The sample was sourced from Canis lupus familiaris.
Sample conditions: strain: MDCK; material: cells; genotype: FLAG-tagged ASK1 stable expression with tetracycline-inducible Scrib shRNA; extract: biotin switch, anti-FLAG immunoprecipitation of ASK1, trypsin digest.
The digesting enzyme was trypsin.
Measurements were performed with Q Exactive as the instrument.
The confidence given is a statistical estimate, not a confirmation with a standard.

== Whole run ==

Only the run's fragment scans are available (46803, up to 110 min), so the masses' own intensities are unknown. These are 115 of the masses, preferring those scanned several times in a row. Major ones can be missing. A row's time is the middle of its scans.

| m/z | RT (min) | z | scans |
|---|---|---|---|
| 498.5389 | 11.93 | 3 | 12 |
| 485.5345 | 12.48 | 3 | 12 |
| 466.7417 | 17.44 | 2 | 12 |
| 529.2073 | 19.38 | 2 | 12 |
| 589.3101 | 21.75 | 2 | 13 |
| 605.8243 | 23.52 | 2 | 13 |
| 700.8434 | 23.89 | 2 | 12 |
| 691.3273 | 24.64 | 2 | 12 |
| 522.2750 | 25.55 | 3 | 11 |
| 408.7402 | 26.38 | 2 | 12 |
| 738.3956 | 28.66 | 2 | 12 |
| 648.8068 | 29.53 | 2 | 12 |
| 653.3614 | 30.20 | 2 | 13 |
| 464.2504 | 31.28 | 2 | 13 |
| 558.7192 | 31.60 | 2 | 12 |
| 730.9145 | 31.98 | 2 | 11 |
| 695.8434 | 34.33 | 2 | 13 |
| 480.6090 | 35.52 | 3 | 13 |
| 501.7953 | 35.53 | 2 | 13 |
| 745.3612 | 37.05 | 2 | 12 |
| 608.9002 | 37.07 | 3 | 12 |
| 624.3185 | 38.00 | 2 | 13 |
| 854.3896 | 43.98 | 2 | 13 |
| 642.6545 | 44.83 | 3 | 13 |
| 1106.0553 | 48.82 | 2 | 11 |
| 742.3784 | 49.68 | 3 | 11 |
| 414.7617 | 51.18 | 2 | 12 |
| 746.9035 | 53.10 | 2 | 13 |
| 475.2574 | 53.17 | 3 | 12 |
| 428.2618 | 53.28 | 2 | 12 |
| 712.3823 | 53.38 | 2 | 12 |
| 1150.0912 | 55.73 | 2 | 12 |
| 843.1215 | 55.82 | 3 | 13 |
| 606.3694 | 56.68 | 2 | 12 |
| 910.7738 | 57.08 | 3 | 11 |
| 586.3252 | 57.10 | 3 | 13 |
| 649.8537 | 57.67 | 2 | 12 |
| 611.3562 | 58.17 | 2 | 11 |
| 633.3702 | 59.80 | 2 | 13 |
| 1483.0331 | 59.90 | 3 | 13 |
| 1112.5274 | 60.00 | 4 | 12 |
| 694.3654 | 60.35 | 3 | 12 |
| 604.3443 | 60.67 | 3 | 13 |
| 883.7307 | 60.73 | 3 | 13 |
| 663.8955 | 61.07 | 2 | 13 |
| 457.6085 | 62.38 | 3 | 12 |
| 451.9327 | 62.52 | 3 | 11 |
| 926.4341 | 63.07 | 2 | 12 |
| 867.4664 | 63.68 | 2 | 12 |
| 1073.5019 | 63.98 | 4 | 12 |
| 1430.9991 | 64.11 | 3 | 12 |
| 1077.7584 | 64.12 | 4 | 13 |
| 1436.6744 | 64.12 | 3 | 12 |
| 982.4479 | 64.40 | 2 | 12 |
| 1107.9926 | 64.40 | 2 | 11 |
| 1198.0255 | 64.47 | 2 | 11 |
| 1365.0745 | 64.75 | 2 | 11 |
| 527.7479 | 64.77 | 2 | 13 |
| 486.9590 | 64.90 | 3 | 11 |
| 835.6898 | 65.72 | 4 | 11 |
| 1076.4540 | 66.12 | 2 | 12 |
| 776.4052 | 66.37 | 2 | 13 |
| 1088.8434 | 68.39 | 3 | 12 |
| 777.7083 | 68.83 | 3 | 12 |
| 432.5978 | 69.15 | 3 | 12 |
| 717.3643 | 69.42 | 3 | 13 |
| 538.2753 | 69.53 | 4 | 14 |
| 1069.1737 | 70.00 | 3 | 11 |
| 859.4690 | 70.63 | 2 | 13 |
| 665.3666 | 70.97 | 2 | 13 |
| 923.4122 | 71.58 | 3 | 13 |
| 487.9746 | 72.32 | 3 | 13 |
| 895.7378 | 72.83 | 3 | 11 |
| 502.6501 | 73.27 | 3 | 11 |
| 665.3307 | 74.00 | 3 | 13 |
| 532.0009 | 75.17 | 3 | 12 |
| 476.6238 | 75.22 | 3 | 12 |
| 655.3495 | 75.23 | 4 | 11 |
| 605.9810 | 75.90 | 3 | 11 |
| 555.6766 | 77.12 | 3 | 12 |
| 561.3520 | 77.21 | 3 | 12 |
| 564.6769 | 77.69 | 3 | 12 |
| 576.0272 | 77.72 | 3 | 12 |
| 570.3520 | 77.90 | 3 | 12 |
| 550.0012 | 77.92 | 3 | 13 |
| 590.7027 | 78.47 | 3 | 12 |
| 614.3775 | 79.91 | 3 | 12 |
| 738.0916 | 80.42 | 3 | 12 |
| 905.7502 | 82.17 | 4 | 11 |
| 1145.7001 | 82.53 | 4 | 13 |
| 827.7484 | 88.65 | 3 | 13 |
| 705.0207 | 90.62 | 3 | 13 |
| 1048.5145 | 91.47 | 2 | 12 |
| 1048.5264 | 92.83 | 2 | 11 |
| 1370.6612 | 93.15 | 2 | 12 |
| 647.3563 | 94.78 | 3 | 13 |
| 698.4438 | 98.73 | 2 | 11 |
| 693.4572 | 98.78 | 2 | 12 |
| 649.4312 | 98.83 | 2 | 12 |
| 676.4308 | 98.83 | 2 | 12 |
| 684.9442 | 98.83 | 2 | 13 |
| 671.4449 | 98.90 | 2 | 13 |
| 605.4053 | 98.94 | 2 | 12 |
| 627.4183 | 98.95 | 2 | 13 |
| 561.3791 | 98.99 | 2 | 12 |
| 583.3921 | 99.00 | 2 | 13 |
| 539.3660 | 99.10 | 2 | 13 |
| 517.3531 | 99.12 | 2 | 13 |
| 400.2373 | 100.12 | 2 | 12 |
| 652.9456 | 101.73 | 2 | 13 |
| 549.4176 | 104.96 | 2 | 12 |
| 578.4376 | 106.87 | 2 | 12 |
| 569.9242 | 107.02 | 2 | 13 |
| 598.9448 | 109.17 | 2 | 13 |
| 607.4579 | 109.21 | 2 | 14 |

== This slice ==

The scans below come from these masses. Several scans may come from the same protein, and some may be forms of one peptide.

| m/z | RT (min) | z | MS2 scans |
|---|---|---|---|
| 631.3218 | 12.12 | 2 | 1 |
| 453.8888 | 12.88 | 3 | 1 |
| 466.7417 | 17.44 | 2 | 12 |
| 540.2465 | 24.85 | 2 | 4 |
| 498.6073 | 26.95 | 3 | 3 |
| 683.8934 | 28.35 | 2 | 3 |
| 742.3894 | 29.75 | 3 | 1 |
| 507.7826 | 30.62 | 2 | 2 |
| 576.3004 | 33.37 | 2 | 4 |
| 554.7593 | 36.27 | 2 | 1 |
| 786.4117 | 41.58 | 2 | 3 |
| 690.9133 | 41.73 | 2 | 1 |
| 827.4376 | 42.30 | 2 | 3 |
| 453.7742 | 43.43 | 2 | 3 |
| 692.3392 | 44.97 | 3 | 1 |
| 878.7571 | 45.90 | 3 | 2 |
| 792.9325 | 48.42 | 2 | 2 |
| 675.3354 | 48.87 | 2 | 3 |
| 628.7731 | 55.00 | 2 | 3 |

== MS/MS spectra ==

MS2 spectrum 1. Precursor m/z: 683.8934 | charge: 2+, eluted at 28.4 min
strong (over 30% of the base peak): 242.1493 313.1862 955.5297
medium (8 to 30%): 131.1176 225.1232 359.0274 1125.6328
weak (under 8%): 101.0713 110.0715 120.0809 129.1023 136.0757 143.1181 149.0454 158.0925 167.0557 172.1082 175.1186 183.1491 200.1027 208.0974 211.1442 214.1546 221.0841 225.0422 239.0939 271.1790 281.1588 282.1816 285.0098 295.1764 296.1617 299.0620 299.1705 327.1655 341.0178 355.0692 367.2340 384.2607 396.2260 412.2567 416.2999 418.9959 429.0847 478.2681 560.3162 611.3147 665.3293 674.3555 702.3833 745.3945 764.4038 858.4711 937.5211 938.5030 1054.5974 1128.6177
Peak labels:
  101.0713 Imm-Q
  158.0925 y1-NH3
  172.1082 int. QA-CO
  175.1186 y1
  183.1491 int. PL-CO
  200.1027 int. QA
  211.1442 int. PL
  214.1546 a2
  225.1232 b2-NH3
  242.1493 b2
  282.1816 int. PLA
  295.1764 b3-H2O
  296.1617 b3-NH3
  299.1705 int. QAV
  313.1862 b3
  384.2607 a4
  396.2260 int. QAVP
  412.2567 b4
  478.2681 y9²⁺
  560.3162 y5
  611.3147 int. PLANSQ
  674.3555 y6
  745.3945 y7
  858.4711 y8
  937.5211 y9-H2O
  938.5030 y9-NH3
  955.5297 y9
  1054.5974 y10
  1125.6328 y11
Candidate: IQAVPLANSQAVR, 0.99

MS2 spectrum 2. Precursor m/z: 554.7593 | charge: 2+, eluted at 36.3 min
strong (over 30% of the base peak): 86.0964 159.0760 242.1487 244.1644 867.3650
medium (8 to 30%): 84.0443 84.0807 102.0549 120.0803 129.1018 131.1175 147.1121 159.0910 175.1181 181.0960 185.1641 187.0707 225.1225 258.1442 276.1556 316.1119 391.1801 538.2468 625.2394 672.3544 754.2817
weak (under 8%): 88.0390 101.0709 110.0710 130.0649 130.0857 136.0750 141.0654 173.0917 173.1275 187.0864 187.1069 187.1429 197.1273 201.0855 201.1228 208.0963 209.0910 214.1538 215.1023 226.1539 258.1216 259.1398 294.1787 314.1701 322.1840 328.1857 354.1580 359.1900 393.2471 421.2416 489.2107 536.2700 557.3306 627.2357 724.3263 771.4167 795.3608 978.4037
Peak labels:
  84.0443 Imm-E-H2O
  86.0964 Imm-L/I
  101.0709 Imm-Q
  102.0549 Imm-E
  175.1181 y1
  214.1538 a2
  225.1225 b2-NH3
  242.1487 b2
  259.1398 y2-NH3
  314.1701 int. LEA
  489.2107 y8-H2O²⁺
  625.2394 y5
  754.2817 y6
  867.3650 y7
  978.4037 y8-NH3
Candidate: LQLEAC[+45.9877]ETR, 0.90

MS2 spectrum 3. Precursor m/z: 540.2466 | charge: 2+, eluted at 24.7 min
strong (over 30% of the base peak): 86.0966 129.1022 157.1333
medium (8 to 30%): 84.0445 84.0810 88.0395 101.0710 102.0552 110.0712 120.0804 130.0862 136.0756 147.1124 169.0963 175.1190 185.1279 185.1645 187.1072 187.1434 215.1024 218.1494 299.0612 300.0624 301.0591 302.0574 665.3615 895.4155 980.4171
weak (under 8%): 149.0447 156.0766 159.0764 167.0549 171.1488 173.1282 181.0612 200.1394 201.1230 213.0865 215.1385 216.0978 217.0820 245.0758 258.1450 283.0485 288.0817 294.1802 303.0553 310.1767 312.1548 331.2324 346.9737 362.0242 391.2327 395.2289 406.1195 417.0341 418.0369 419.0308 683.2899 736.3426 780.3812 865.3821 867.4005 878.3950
Peak labels:
  84.0445 Imm-E-H2O
  84.0810 Imm-K-NH3
  86.0966 Imm-L/I
  88.0395 Imm-D
  101.0710 Imm-Q
  102.0552 Imm-E
  129.1022 y1-H2O
  130.0862 y1-NH3
  147.1124 y1
  187.1072 a2
  200.1394 y2-H2O
  201.1230 y2-NH3
  215.1024 b2
  218.1494 y2
  294.1802 y5²⁺
  331.2324 y3
  406.1195 int. C[+45.9877]QQ
  736.3426 y6
  865.3821 y7
  980.4171 y8
Candidate: VDEC[+45.9877]QQLAK, 0.90

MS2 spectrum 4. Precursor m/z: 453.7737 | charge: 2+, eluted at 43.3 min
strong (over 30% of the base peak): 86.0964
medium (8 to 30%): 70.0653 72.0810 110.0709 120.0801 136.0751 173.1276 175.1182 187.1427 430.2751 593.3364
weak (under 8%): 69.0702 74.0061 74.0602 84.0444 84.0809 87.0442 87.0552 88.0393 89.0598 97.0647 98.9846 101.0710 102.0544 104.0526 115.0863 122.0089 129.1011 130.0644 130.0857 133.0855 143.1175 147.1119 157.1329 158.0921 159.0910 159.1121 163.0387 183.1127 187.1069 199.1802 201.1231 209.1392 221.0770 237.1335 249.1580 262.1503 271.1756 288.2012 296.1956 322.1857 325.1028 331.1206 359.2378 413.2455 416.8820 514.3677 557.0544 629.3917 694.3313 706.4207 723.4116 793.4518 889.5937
Peak labels:
  86.0964 Imm-L/I
  136.0751 Imm-Y
  158.0921 y1-NH3
  173.1276 a2
  175.1182 y1
  183.1127 b2-H2O
  201.1231 b2
  271.1756 y2-NH3
  288.2012 y2
  296.1956 b3-H2O
  359.2378 y3
  413.2455 y4-NH3
  430.2751 y4
  593.3364 y5
  706.4207 y6
  793.4518 y7
Candidate: LSIYAALR, 0.99

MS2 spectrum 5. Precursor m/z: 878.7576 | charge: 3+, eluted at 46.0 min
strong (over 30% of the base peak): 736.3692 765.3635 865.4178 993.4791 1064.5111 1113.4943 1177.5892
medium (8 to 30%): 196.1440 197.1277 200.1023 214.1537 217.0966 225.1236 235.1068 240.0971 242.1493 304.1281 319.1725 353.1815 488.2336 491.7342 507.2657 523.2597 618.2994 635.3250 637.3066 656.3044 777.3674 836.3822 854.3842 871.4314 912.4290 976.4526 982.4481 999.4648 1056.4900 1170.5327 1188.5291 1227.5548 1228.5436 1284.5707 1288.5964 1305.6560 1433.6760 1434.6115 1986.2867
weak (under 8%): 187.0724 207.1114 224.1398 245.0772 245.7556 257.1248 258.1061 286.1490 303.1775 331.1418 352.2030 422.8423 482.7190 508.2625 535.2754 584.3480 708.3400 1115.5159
Peak labels:
  200.1023 int. AQ
  214.1537 a2
  224.1398 b2-H2O
  225.1236 b2-NH3
  240.0971 int. QE-H2O
  242.1493 b2
  245.0772 int. ED
  257.1248 int. QQ
  258.1061 int. QE
  286.1490 y2-NH3
  303.1775 y2
  331.1418 int. QMA
  352.2030 b3-H2O
  353.1815 b3-NH3
  488.2336 y8-H2O²⁺
  491.7342 b8-NH3²⁺
  507.2657 y4
  618.2994 y5-NH3
  635.3250 y5
  656.3044 b11-H2O²⁺
  736.3692 y6
  777.3674 b13-NH3²⁺
  854.3842 b7-NH3
  865.4178 y7
  976.4526 y8-NH3
  982.4481 b8-NH3
  993.4791 y8
  999.4648 b8
  1064.5111 y9
  1113.4943 b9-NH3
  1177.5892 y10
  1188.5291 y20-NH3²⁺
  1305.6560 y11
Candidate: QLQEDKEQMAQQLAQETQGFQR, 0.99

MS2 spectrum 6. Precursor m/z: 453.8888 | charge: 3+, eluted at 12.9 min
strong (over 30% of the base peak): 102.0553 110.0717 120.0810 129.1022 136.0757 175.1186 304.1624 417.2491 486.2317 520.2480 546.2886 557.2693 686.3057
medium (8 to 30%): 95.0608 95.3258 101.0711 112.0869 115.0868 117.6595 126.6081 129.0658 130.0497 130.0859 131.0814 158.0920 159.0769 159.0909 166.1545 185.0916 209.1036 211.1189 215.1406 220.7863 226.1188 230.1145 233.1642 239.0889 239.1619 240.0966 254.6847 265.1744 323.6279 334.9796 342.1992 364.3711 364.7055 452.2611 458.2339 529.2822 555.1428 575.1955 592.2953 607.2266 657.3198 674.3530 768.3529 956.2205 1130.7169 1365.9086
Peak labels:
  101.0711 Imm-Q
  102.0553 Imm-E
  112.0869 Imm-R-NH3
  158.0920 y1-NH3
  175.1186 y1
  211.1189 b2-NH3
  304.1624 y2
  417.2491 y3
  458.2339 a4
  486.2317 b4
  520.2480 b9-NH3²⁺
  546.2886 y4
  557.2693 b5
  657.3198 y5-NH3
  674.3530 y5
  686.3057 b6
Candidate: AREEAEQELER, 0.99

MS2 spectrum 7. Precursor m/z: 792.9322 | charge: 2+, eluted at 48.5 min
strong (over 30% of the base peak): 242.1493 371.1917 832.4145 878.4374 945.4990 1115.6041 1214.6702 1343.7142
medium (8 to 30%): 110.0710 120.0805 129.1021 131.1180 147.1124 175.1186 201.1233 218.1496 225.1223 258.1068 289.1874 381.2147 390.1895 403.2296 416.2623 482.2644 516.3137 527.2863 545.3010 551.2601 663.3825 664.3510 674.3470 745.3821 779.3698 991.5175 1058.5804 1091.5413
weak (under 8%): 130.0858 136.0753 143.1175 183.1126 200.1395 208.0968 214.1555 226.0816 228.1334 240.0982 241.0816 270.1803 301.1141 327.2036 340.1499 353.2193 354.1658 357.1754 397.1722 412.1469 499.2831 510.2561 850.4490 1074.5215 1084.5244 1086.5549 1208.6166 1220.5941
Peak labels:
  175.1186 y1
  183.1126 int. LS-H2O
  201.1233 int. LS
  214.1555 a2
  225.1223 b2-NH3
  240.0982 int. QE-H2O
  242.1493 b2
  258.1068 int. QE
  270.1803 int. VGI
  354.1658 b3-NH3
  357.1754 int. QEV
  371.1917 b3
  416.2623 y3
  499.2831 a5
  510.2561 b5-NH3
  527.2863 b5
  545.3010 y4
  674.3470 y5
  745.3821 y6
  832.4145 y7
  945.4990 y8
  1058.5804 y9
  1115.6041 y10
  1214.6702 y11
  1343.7142 y12
Candidate: LQEVGILSAEELQR, 0.99

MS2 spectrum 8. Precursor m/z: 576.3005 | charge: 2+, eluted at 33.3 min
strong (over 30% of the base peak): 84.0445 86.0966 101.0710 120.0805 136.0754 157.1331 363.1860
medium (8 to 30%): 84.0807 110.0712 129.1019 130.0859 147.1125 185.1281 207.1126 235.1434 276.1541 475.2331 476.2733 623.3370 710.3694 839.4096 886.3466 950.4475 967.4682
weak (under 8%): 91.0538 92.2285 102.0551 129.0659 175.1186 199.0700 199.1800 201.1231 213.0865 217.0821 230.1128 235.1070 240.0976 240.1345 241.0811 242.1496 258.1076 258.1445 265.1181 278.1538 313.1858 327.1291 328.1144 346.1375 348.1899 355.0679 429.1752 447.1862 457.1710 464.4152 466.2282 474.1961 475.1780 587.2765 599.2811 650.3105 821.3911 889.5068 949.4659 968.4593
Peak labels:
  84.0445 Imm-E-H2O
  84.0807 Imm-K-NH3
  86.0966 Imm-L/I
  101.0710 Imm-Q
  102.0551 Imm-E
  120.0805 Imm-F
  129.1019 y1-H2O
  130.0859 y1-NH3
  147.1125 y1
  157.1331 a2
  185.1281 b2
  199.0700 int. ES-H2O
  201.1231 int. LS
  207.1126 int. SF-CO
  217.0821 int. ES
  230.1128 int. QE-CO
  235.1070 int. SF
  240.0976 int. QE-H2O
  242.1496 int. LQ
  258.1076 int. QE
  258.1445 y2-H2O
  276.1541 y2
  313.1858 b3
  348.1899 int. SFL
  363.1860 y3
  475.2331 y8-H2O²⁺
  476.2733 y4
  623.3370 y5
  710.3694 y6
  839.4096 y7
  949.4659 y8-H2O
  950.4475 y8-NH3
  967.4682 y8
Candidate: ALQESFLSEK, 0.99

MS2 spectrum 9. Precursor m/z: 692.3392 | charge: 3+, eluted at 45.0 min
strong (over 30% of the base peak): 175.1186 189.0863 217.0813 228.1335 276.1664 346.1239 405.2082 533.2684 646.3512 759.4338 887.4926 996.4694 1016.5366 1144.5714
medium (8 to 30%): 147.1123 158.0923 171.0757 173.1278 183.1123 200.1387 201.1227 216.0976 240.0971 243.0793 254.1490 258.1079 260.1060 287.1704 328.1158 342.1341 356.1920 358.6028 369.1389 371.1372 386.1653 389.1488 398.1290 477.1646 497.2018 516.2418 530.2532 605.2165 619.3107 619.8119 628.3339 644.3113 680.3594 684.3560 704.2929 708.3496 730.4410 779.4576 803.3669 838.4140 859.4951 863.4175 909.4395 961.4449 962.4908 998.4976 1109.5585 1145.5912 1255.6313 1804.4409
Peak labels:
  158.0923 y1-NH3
  175.1186 y1
  189.0863 a2
  200.1387 int. QV-CO
  217.0813 b2
  228.1335 int. QV
  240.0971 int. QE-H2O
  258.1079 int. QE
  260.1060 int. MQ
  276.1664 y2
  328.1158 b3-H2O
  346.1239 b3
  356.1920 int. VQQ
  371.1372 int. EMQ-H2O
  386.1653 int. QQE
  389.1488 int. EMQ
  405.2082 y3
  477.1646 b4
  516.2418 y4-NH3
  533.2684 y4
  605.2165 b5
  646.3512 y5
  704.2929 b6
  759.4338 y6
  803.3669 b7
  887.4926 y7
  1016.5366 y8
  1255.6313 y10-NH3
Candidate: SEEMQVVQQEQLLQETR, 0.99

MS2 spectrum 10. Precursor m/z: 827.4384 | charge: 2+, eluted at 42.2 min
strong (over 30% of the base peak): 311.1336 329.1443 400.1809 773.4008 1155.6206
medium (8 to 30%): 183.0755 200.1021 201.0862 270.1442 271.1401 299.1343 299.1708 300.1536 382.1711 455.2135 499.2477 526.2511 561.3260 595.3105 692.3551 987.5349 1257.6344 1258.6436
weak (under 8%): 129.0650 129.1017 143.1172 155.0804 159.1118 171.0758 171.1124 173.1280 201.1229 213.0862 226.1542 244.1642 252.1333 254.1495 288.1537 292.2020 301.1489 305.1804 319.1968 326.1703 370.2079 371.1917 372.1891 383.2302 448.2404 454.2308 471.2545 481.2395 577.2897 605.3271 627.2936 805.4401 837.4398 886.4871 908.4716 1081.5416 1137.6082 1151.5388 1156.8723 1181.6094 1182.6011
Peak labels:
  129.1017 y1-H2O
  143.1172 int. AV-CO
  171.1124 int. AV
  183.0755 b2-H2O
  200.1021 int. AQ
  201.0862 b2
  213.0862 int. PD
  252.1333 int. PAT-H2O
  270.1442 int. PAT
  271.1401 int. AQA
  299.1708 int. QAV
  301.1489 a3
  311.1336 b3-H2O
  319.1968 y3
  326.1703 int. LPD
  329.1443 b3
  370.2079 int. AQAV
  372.1891 a4
  382.1711 b4-H2O
  383.2302 int. PATL
  400.1809 b4
  448.2404 y4
  455.2135 int. PDLE
  471.2545 a5
  481.2395 b5-H2O
  499.2477 b5
  526.2511 int. PDLEA
  561.3260 y5
  595.3105 int. PATLPD
  627.2936 int. PDLEAT
  773.4008 y7
  886.4871 y8
  987.5349 y9
  1137.6082 y11-H2O
  1155.6206 y11
Candidate: EAQAVPATLPDLEATK, 0.99

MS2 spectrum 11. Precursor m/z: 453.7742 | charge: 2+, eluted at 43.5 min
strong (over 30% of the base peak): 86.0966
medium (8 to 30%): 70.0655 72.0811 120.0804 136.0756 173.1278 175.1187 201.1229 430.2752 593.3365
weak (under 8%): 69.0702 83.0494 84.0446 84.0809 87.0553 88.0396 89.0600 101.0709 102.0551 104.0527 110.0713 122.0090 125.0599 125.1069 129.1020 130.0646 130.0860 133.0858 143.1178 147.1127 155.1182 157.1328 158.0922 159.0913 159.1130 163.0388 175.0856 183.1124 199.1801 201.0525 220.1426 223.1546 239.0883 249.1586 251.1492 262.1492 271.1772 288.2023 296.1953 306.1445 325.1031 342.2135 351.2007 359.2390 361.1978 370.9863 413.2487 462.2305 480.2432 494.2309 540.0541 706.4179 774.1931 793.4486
Same precursor as scan 4 and at about the same time. The peaks in common include that scan's b2, y1, y2, y3, y4, y5, y6 and y7.
Peak labels:
  86.0966 Imm-L/I
  136.0756 Imm-Y
  158.0922 y1-NH3
  173.1278 a2
  175.1187 y1
  183.1124 b2-H2O
  201.1229 b2
  271.1772 y2-NH3
  288.2023 y2
  296.1953 b3-H2O
  306.1445 int. YAA
  342.2135 y3-NH3
  359.2390 y3
  413.2487 y4-NH3
  430.2752 y4
  593.3365 y5
  706.4179 y6
  793.4486 y7
Candidate: LSIYAALR, 0.99

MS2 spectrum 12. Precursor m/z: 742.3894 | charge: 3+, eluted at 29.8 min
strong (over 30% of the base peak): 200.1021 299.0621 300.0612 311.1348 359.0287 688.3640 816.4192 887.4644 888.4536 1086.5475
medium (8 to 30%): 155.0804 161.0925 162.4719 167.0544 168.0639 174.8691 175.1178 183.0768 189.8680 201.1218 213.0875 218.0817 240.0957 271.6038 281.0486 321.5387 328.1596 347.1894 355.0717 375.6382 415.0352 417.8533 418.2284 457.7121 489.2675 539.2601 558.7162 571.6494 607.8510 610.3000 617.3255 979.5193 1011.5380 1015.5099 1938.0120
Peak labels:
  328.1596 int. QAQ
  347.1894 y3
  418.2284 y4
  489.2675 y5
  617.3255 y6
  688.3640 y7
  816.4192 y8
  887.4644 y9
  1011.5380 b9
  1015.5099 y10
  1086.5475 y11
Candidate: LKQLAEEQAQAQAQAQAAAEK, 0.99

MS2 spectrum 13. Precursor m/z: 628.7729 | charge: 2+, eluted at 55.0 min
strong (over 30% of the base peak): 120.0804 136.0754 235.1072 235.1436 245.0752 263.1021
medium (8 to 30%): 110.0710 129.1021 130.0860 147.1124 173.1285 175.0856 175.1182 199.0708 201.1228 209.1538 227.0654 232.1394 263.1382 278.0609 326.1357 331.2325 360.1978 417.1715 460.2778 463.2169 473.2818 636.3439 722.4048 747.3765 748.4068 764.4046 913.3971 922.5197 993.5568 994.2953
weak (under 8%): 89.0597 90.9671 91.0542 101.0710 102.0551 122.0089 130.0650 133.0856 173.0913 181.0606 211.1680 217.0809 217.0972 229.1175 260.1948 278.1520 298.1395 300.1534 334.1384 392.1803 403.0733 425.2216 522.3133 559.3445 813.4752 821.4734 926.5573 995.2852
Peak labels:
  101.0710 Imm-Q
  102.0551 a1
  136.0754 Imm-Y
  175.1182 y1
  217.0809 a2
  227.0654 b2-H2O
  232.1394 y2
  245.0752 b2
  326.1357 b3-H2O
  360.1978 y3
  473.2818 y4
  636.3439 y5
  747.3765 y6-NH3
  764.4046 y6
  913.3971 y7
Candidate: EDVC[+45.9877]QYLQGR, 0.90
Looks chimeric with: DFATVYVEAIK (2+), giving y1 147.1124, y2 260.1948, b2 263.1021, y3 331.2325, b3 334.1384, y4 460.2778, y5 559.3445, y6 722.4048, y7 821.4734, y8 922.5197, y9 993.5568

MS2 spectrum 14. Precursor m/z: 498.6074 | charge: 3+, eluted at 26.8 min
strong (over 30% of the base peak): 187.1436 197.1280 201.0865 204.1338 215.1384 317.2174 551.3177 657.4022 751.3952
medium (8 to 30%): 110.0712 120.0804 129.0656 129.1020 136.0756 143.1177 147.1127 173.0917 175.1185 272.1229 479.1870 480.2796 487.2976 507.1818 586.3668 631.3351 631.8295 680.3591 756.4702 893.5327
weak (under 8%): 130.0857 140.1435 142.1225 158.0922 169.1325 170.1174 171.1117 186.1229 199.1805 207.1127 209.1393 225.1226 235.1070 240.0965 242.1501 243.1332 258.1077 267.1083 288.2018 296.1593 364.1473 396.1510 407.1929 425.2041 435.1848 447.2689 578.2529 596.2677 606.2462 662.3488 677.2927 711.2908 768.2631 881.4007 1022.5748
Peak labels:
  110.0712 Imm-H
  143.1177 int. VA-CO
  158.0922 y1-NH3
  171.1117 int. VA
  175.1185 y1
  187.1436 a2
  197.1280 b2-H2O
  215.1384 b2
  240.0965 int. QE-H2O
  242.1501 int. LQ
  258.1077 int. QE
  267.1083 int. EH
  288.2018 y2
  396.1510 int. EEH
  447.2689 y8²⁺
  487.2976 y4
  586.3668 y5
  631.3351 y11-H2O²⁺
  631.8295 y11-NH3²⁺
  657.4022 y6
  756.4702 y7
  893.5327 y8
  1022.5748 y9
Candidate: TLQEEHVAVAQLR, 0.99
Looks chimeric with: EIAEAYLGK (2+), giving y1 147.1127, y2 204.1338, b2 243.1332, y3 317.2174, y4 480.2796, y5 551.3177, y6 680.3591, y7 751.3952

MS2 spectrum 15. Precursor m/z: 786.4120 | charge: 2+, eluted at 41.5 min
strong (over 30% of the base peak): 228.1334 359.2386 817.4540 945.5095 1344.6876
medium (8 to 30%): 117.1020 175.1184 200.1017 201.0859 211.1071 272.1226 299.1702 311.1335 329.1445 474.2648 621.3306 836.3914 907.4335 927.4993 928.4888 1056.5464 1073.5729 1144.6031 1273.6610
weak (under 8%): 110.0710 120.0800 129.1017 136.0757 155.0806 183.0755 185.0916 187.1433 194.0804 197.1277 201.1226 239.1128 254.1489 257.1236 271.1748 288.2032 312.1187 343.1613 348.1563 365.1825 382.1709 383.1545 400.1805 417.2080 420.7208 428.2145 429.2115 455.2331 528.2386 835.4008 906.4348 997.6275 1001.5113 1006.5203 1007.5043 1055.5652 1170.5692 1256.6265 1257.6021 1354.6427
Peak labels:
  120.0800 Imm-F
  175.1184 y1
  183.0755 int. AE-H2O
  197.1277 int. PV
  200.1017 int. QA
  201.0859 int. AE
  211.1071 b2-NH3
  228.1334 b2
  257.1236 int. QQ
  271.1748 a3
  272.1226 int. AEA
  288.2032 y2
  299.1702 b3
  311.1335 int. QAE-H2O
  329.1445 int. QAE
  359.2386 y3
  400.1805 int. QAEA
  428.2145 b4
  474.2648 y4
  621.3306 y5
  817.4540 y7
  835.4008 b8-NH3
  927.4993 y8-H2O
  928.4888 y8-NH3
  945.5095 y8
  1055.5652 y9-H2O
  1056.5464 y9-NH3
  1073.5729 y9
  1144.6031 y10
  1256.6265 y11-NH3
  1273.6610 y11
  1344.6876 y12
Candidate: VQAEAQQPVFDALR, 0.99

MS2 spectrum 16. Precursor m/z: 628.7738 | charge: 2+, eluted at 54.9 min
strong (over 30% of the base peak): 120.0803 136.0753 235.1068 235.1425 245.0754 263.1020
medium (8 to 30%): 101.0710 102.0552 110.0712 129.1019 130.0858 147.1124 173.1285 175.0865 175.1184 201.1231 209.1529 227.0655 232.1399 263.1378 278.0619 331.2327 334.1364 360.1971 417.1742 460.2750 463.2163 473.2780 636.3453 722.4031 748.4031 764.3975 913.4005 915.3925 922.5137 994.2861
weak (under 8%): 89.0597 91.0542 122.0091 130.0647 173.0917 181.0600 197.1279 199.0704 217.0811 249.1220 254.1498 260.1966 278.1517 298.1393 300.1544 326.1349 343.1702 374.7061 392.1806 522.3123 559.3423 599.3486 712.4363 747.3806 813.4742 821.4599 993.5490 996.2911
The same precursor as scan 13 and at about the same time. Shared peaks include that scan's b2, y1, y2, y3, y4, y5, y6 and y7.
Peak labels:
  101.0710 Imm-Q
  102.0552 a1
  136.0753 Imm-Y
  175.1184 y1
  217.0811 a2
  227.0655 b2-H2O
  232.1399 y2
  245.0754 b2
  326.1349 b3-H2O
  343.1702 y3-NH3
  360.1971 y3
  473.2780 y4
  636.3453 y5
  747.3806 y6-NH3
  764.3975 y6
  913.4005 y7
Candidate: EDVC[+45.9877]QYLQGR, 0.90
Looks chimeric with: DFATVYVEAIK (2+), giving y1 147.1124, y2 260.1966, b2 263.1020, y3 331.2327, b3 334.1364, y4 460.2750, y5 559.3423, y6 722.4031

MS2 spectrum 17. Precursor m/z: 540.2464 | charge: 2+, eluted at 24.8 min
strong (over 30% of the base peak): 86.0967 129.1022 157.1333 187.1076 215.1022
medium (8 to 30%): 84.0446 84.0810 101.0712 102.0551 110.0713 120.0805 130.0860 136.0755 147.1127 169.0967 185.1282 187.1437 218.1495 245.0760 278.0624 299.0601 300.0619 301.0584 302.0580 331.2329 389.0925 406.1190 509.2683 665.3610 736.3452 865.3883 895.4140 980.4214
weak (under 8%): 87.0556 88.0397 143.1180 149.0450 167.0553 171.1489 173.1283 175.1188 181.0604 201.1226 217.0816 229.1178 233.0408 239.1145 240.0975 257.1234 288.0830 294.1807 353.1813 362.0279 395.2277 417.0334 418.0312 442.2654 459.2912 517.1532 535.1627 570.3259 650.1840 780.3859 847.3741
Same precursor as scan 3 and at about the same time. Recurring here: scan 3's b2, y1, y2, y3, y5²⁺, y6, y7 and y8.
Peak labels:
  84.0446 Imm-E-H2O
  84.0810 Imm-K-NH3
  86.0967 Imm-L/I
  88.0397 Imm-D
  101.0712 Imm-Q
  102.0551 Imm-E
  129.1022 y1-H2O
  130.0860 y1-NH3
  147.1127 y1
  187.1076 a2
  201.1226 y2-NH3
  215.1022 b2
  218.1495 y2
  294.1807 y5²⁺
  331.2329 y3
  406.1190 int. C[+45.9877]QQ
  442.2654 y4-NH3
  459.2912 y4
  535.1627 int. EC[+45.9877]QQ
  570.3259 y5-NH3
  736.3452 y6
  847.3741 y7-H2O
  865.3883 y7
  980.4214 y8
Candidate: VDEC[+45.9877]QQLAK, 0.90

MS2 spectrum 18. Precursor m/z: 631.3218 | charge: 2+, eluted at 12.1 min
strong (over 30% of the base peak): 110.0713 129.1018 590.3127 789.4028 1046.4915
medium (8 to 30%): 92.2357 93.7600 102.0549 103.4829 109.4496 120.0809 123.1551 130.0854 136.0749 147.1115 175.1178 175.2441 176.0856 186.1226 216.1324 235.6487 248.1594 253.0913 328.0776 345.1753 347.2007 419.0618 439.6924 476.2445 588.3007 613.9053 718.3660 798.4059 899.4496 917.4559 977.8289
Peak labels:
  102.0549 Imm-E
  175.1178 y1
  216.1324 b2
  345.1753 b3
  347.2007 y3
  476.2445 y4
  718.3660 y6
  789.4028 y7
  899.4496 y8-H2O
  917.4559 y8
  1046.4915 y9
Candidate: SKEQAELEATR, 0.99

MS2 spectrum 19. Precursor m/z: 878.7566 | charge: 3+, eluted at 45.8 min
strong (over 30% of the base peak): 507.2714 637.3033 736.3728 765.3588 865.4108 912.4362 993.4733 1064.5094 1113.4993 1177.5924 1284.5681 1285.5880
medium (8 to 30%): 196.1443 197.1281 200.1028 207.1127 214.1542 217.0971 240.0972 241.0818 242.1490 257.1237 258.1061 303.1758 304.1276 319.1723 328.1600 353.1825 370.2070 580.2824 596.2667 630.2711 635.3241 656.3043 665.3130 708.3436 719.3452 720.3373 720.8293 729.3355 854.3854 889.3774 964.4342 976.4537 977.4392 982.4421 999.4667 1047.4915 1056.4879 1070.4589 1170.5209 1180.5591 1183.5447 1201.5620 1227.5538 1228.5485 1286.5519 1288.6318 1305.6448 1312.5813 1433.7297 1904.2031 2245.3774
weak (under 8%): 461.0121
Same precursor as scan 5 and at about the same time. Shared peaks include scan 5's y4, y5, y6, y7, y8, y9, y10 and y11.
Peak labels:
  200.1028 int. AQ
  214.1542 a2
  240.0972 int. QE-H2O
  242.1490 b2
  257.1237 int. QQ
  258.1061 int. QE
  303.1758 y2
  328.1600 int. AQQ
  353.1825 b3-NH3
  370.2070 b3
  507.2714 y4
  596.2667 b5-H2O
  635.3241 y5
  656.3043 b11-H2O²⁺
  665.3130 b11²⁺
  708.3436 y12-H2O²⁺
  719.3452 y6-NH3
  720.3373 b12-H2O²⁺
  720.8293 b12-NH3²⁺
  729.3355 b12²⁺
  736.3728 y6
  854.3854 b7-NH3
  865.4108 y7
  976.4537 y8-NH3
  982.4421 b8-NH3
  993.4733 y8
  999.4667 b8
  1047.4915 y9-NH3
  1064.5094 y9
  1113.4993 b9-NH3
  1177.5924 y10
  1183.5447 b10-H2O
  1201.5620 b10
  1288.6318 y11-NH3
  1305.6448 y11
  1312.5813 b11-NH3
Candidate: QLQEDKEQMAQQLAQETQGFQR, 0.99

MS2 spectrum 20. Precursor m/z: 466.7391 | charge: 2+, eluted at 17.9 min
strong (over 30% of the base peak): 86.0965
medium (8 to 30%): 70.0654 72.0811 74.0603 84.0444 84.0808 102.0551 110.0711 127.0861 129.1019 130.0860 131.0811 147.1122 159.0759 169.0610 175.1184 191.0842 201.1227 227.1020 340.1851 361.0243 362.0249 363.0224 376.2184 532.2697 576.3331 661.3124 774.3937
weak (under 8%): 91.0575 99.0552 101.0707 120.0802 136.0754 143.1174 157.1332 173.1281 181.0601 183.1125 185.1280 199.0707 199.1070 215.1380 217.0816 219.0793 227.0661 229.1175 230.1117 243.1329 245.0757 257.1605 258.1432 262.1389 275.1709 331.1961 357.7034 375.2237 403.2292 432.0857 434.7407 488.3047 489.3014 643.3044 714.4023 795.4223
Peak labels:
  72.0811 Imm-V
  84.0444 Imm-E-H2O
  86.0965 Imm-L/I
  102.0551 Imm-E
  131.0811 a2
  159.0759 b2
  175.1184 y1
  403.2292 y3
  532.2697 y4
  643.3044 y5-H2O
  661.3124 y5
  774.3937 y6
Candidate: SALEEVER, 0.99

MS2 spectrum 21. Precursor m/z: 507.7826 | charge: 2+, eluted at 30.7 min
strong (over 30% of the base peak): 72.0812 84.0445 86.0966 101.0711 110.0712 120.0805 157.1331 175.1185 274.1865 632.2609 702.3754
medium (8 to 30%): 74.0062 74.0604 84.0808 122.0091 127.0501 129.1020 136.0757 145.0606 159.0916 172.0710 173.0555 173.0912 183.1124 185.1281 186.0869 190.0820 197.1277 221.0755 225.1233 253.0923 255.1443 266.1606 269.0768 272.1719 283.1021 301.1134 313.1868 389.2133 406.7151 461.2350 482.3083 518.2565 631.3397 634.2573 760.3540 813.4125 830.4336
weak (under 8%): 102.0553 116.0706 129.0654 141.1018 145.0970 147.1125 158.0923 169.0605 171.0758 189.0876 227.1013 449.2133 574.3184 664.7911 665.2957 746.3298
Peak labels:
  72.0812 Imm-V
  84.0445 Imm-E-H2O
  86.0966 Imm-L/I
  101.0711 Imm-Q
  102.0553 Imm-E
  157.1331 a2
  158.0923 y1-NH3
  175.1185 y1
  185.1281 b2
  274.1865 y2
  313.1868 b3
  389.2133 y3
  406.7151 y7-H2O²⁺
  518.2565 y4
  631.3397 y5
  702.3754 y6
  813.4125 y7-NH3
  830.4336 y7
Candidate: ALQALEDVR, 0.99

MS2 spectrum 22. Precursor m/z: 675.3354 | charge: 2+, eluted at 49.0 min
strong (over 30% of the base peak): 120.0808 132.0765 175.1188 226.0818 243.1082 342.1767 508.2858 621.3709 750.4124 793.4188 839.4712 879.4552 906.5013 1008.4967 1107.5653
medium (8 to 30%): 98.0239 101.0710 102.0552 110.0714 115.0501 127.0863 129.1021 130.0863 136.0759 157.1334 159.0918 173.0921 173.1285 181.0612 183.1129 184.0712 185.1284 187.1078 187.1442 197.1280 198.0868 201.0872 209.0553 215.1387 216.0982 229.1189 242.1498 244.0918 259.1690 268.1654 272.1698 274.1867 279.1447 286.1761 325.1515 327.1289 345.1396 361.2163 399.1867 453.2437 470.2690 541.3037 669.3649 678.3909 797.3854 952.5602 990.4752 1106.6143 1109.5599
Peak labels:
  101.0710 Imm-Q
  102.0552 Imm-E
  120.0808 Imm-F
  175.1188 y1
  187.1078 int. SV
  226.0818 b2-NH3
  229.1189 int. VE
  243.1082 b2
  274.1867 y2
  325.1515 b3-NH3
  342.1767 b3
  361.2163 y3
  508.2858 y4
  621.3709 y5
  750.4124 y6
  879.4552 y7
  1008.4967 y8
  1107.5653 y9
Candidate: NQVEEELFSVR, 0.99

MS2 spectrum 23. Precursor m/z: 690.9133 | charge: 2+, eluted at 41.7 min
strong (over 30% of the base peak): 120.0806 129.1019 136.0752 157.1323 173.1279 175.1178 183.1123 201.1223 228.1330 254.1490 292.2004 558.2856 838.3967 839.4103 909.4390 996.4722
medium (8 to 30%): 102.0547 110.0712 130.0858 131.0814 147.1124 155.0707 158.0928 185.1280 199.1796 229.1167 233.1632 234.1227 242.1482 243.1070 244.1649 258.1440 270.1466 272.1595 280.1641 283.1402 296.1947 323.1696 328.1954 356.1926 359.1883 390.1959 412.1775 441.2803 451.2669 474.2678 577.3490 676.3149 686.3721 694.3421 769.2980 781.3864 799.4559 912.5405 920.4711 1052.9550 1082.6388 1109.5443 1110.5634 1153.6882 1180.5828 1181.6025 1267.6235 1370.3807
Peak labels:
  102.0547 Imm-E
  129.1019 y1-H2O
  130.0858 y1-NH3
  147.1124 y1
  228.1330 b3
  242.1482 int. GIA
  258.1440 y2-H2O
  283.1402 int. PAN
  328.1954 a5
  356.1926 b5
  390.1959 y3
  412.1775 int. PANE
  451.2669 b6-H2O
  558.2856 y5
  577.3490 y11²⁺
  686.3721 y6
  799.4559 y7
  912.5405 y8
  1082.6388 y10
  1153.6882 y11
Candidate: GGIAGLLLKPANEK, 0.99
Looks chimeric with: LSALSAGSNEYLR (2+), giving y1 175.1178, b2 201.1223, b3 272.1595, y7 838.3967, y8 909.4390, y9 996.4722, y11 1180.5828, y12 1267.6235

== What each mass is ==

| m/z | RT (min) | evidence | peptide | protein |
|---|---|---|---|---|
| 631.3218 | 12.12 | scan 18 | SKEQAELEATR | PLEC |
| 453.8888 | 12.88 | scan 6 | AREEAEQELER | PLEC |
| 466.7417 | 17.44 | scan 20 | SALEEVER | PLEC |
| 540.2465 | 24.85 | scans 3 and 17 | VDEC[+45.9877]QQLAK | PLEC |
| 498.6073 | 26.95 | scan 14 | TLQEEHVAVAQLR | PLEC |
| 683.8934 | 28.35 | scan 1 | IQAVPLANSQAVR | PLEC |
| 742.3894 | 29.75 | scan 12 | LKQLAEEQAQAQAQAQAAAEK | PLEC |
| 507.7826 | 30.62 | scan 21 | ALQALEDVR | PLEC |
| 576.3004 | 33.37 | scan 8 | ALQESFLSEK | PLEC |
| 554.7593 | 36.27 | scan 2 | LQLEAC[+45.9877]ETR | PLEC |
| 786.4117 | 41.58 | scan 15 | VQAEAQQPVFDALR | PLEC |
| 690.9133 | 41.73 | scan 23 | GGIAGLLLKPANEK | PLEC |
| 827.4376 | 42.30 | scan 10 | EAQAVPATLPDLEATK | PLEC |
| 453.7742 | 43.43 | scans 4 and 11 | LSIYAALR | PLEC |
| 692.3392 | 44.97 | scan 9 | SEEMQVVQQEQLLQETR | PLEC |
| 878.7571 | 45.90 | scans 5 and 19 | QLQEDKEQMAQQLAQETQGFQR | PLEC |
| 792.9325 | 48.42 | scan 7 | LQEVGILSAEELQR | PLEC |
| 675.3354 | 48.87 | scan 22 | NQVEEELFSVR | PLEC |
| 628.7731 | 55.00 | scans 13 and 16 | EDVC[+45.9877]QYLQGR | PLEC |

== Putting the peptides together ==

- Scans 1, 2, 3, 4, 5, 6, 7, 8, 9, 10, 11, 12, 13, 14, 15, 16, 17, 18, 19, 20, 21, 22 and 23: 19 peptides of Plectin (PLEC, A0A8I3MZG2). These scans cover residues 1111-1119, 1231-1246, 1254-1267, 1350-1362, 1382-1390, 1651-1659, 1712-1724, 1740-1750, 2078-2088, 2123-2130, 2234-2254, 2341-2351, 2462-2483, 2590-2616, 2775-2788 and 2803-2834 of its 4664 residues.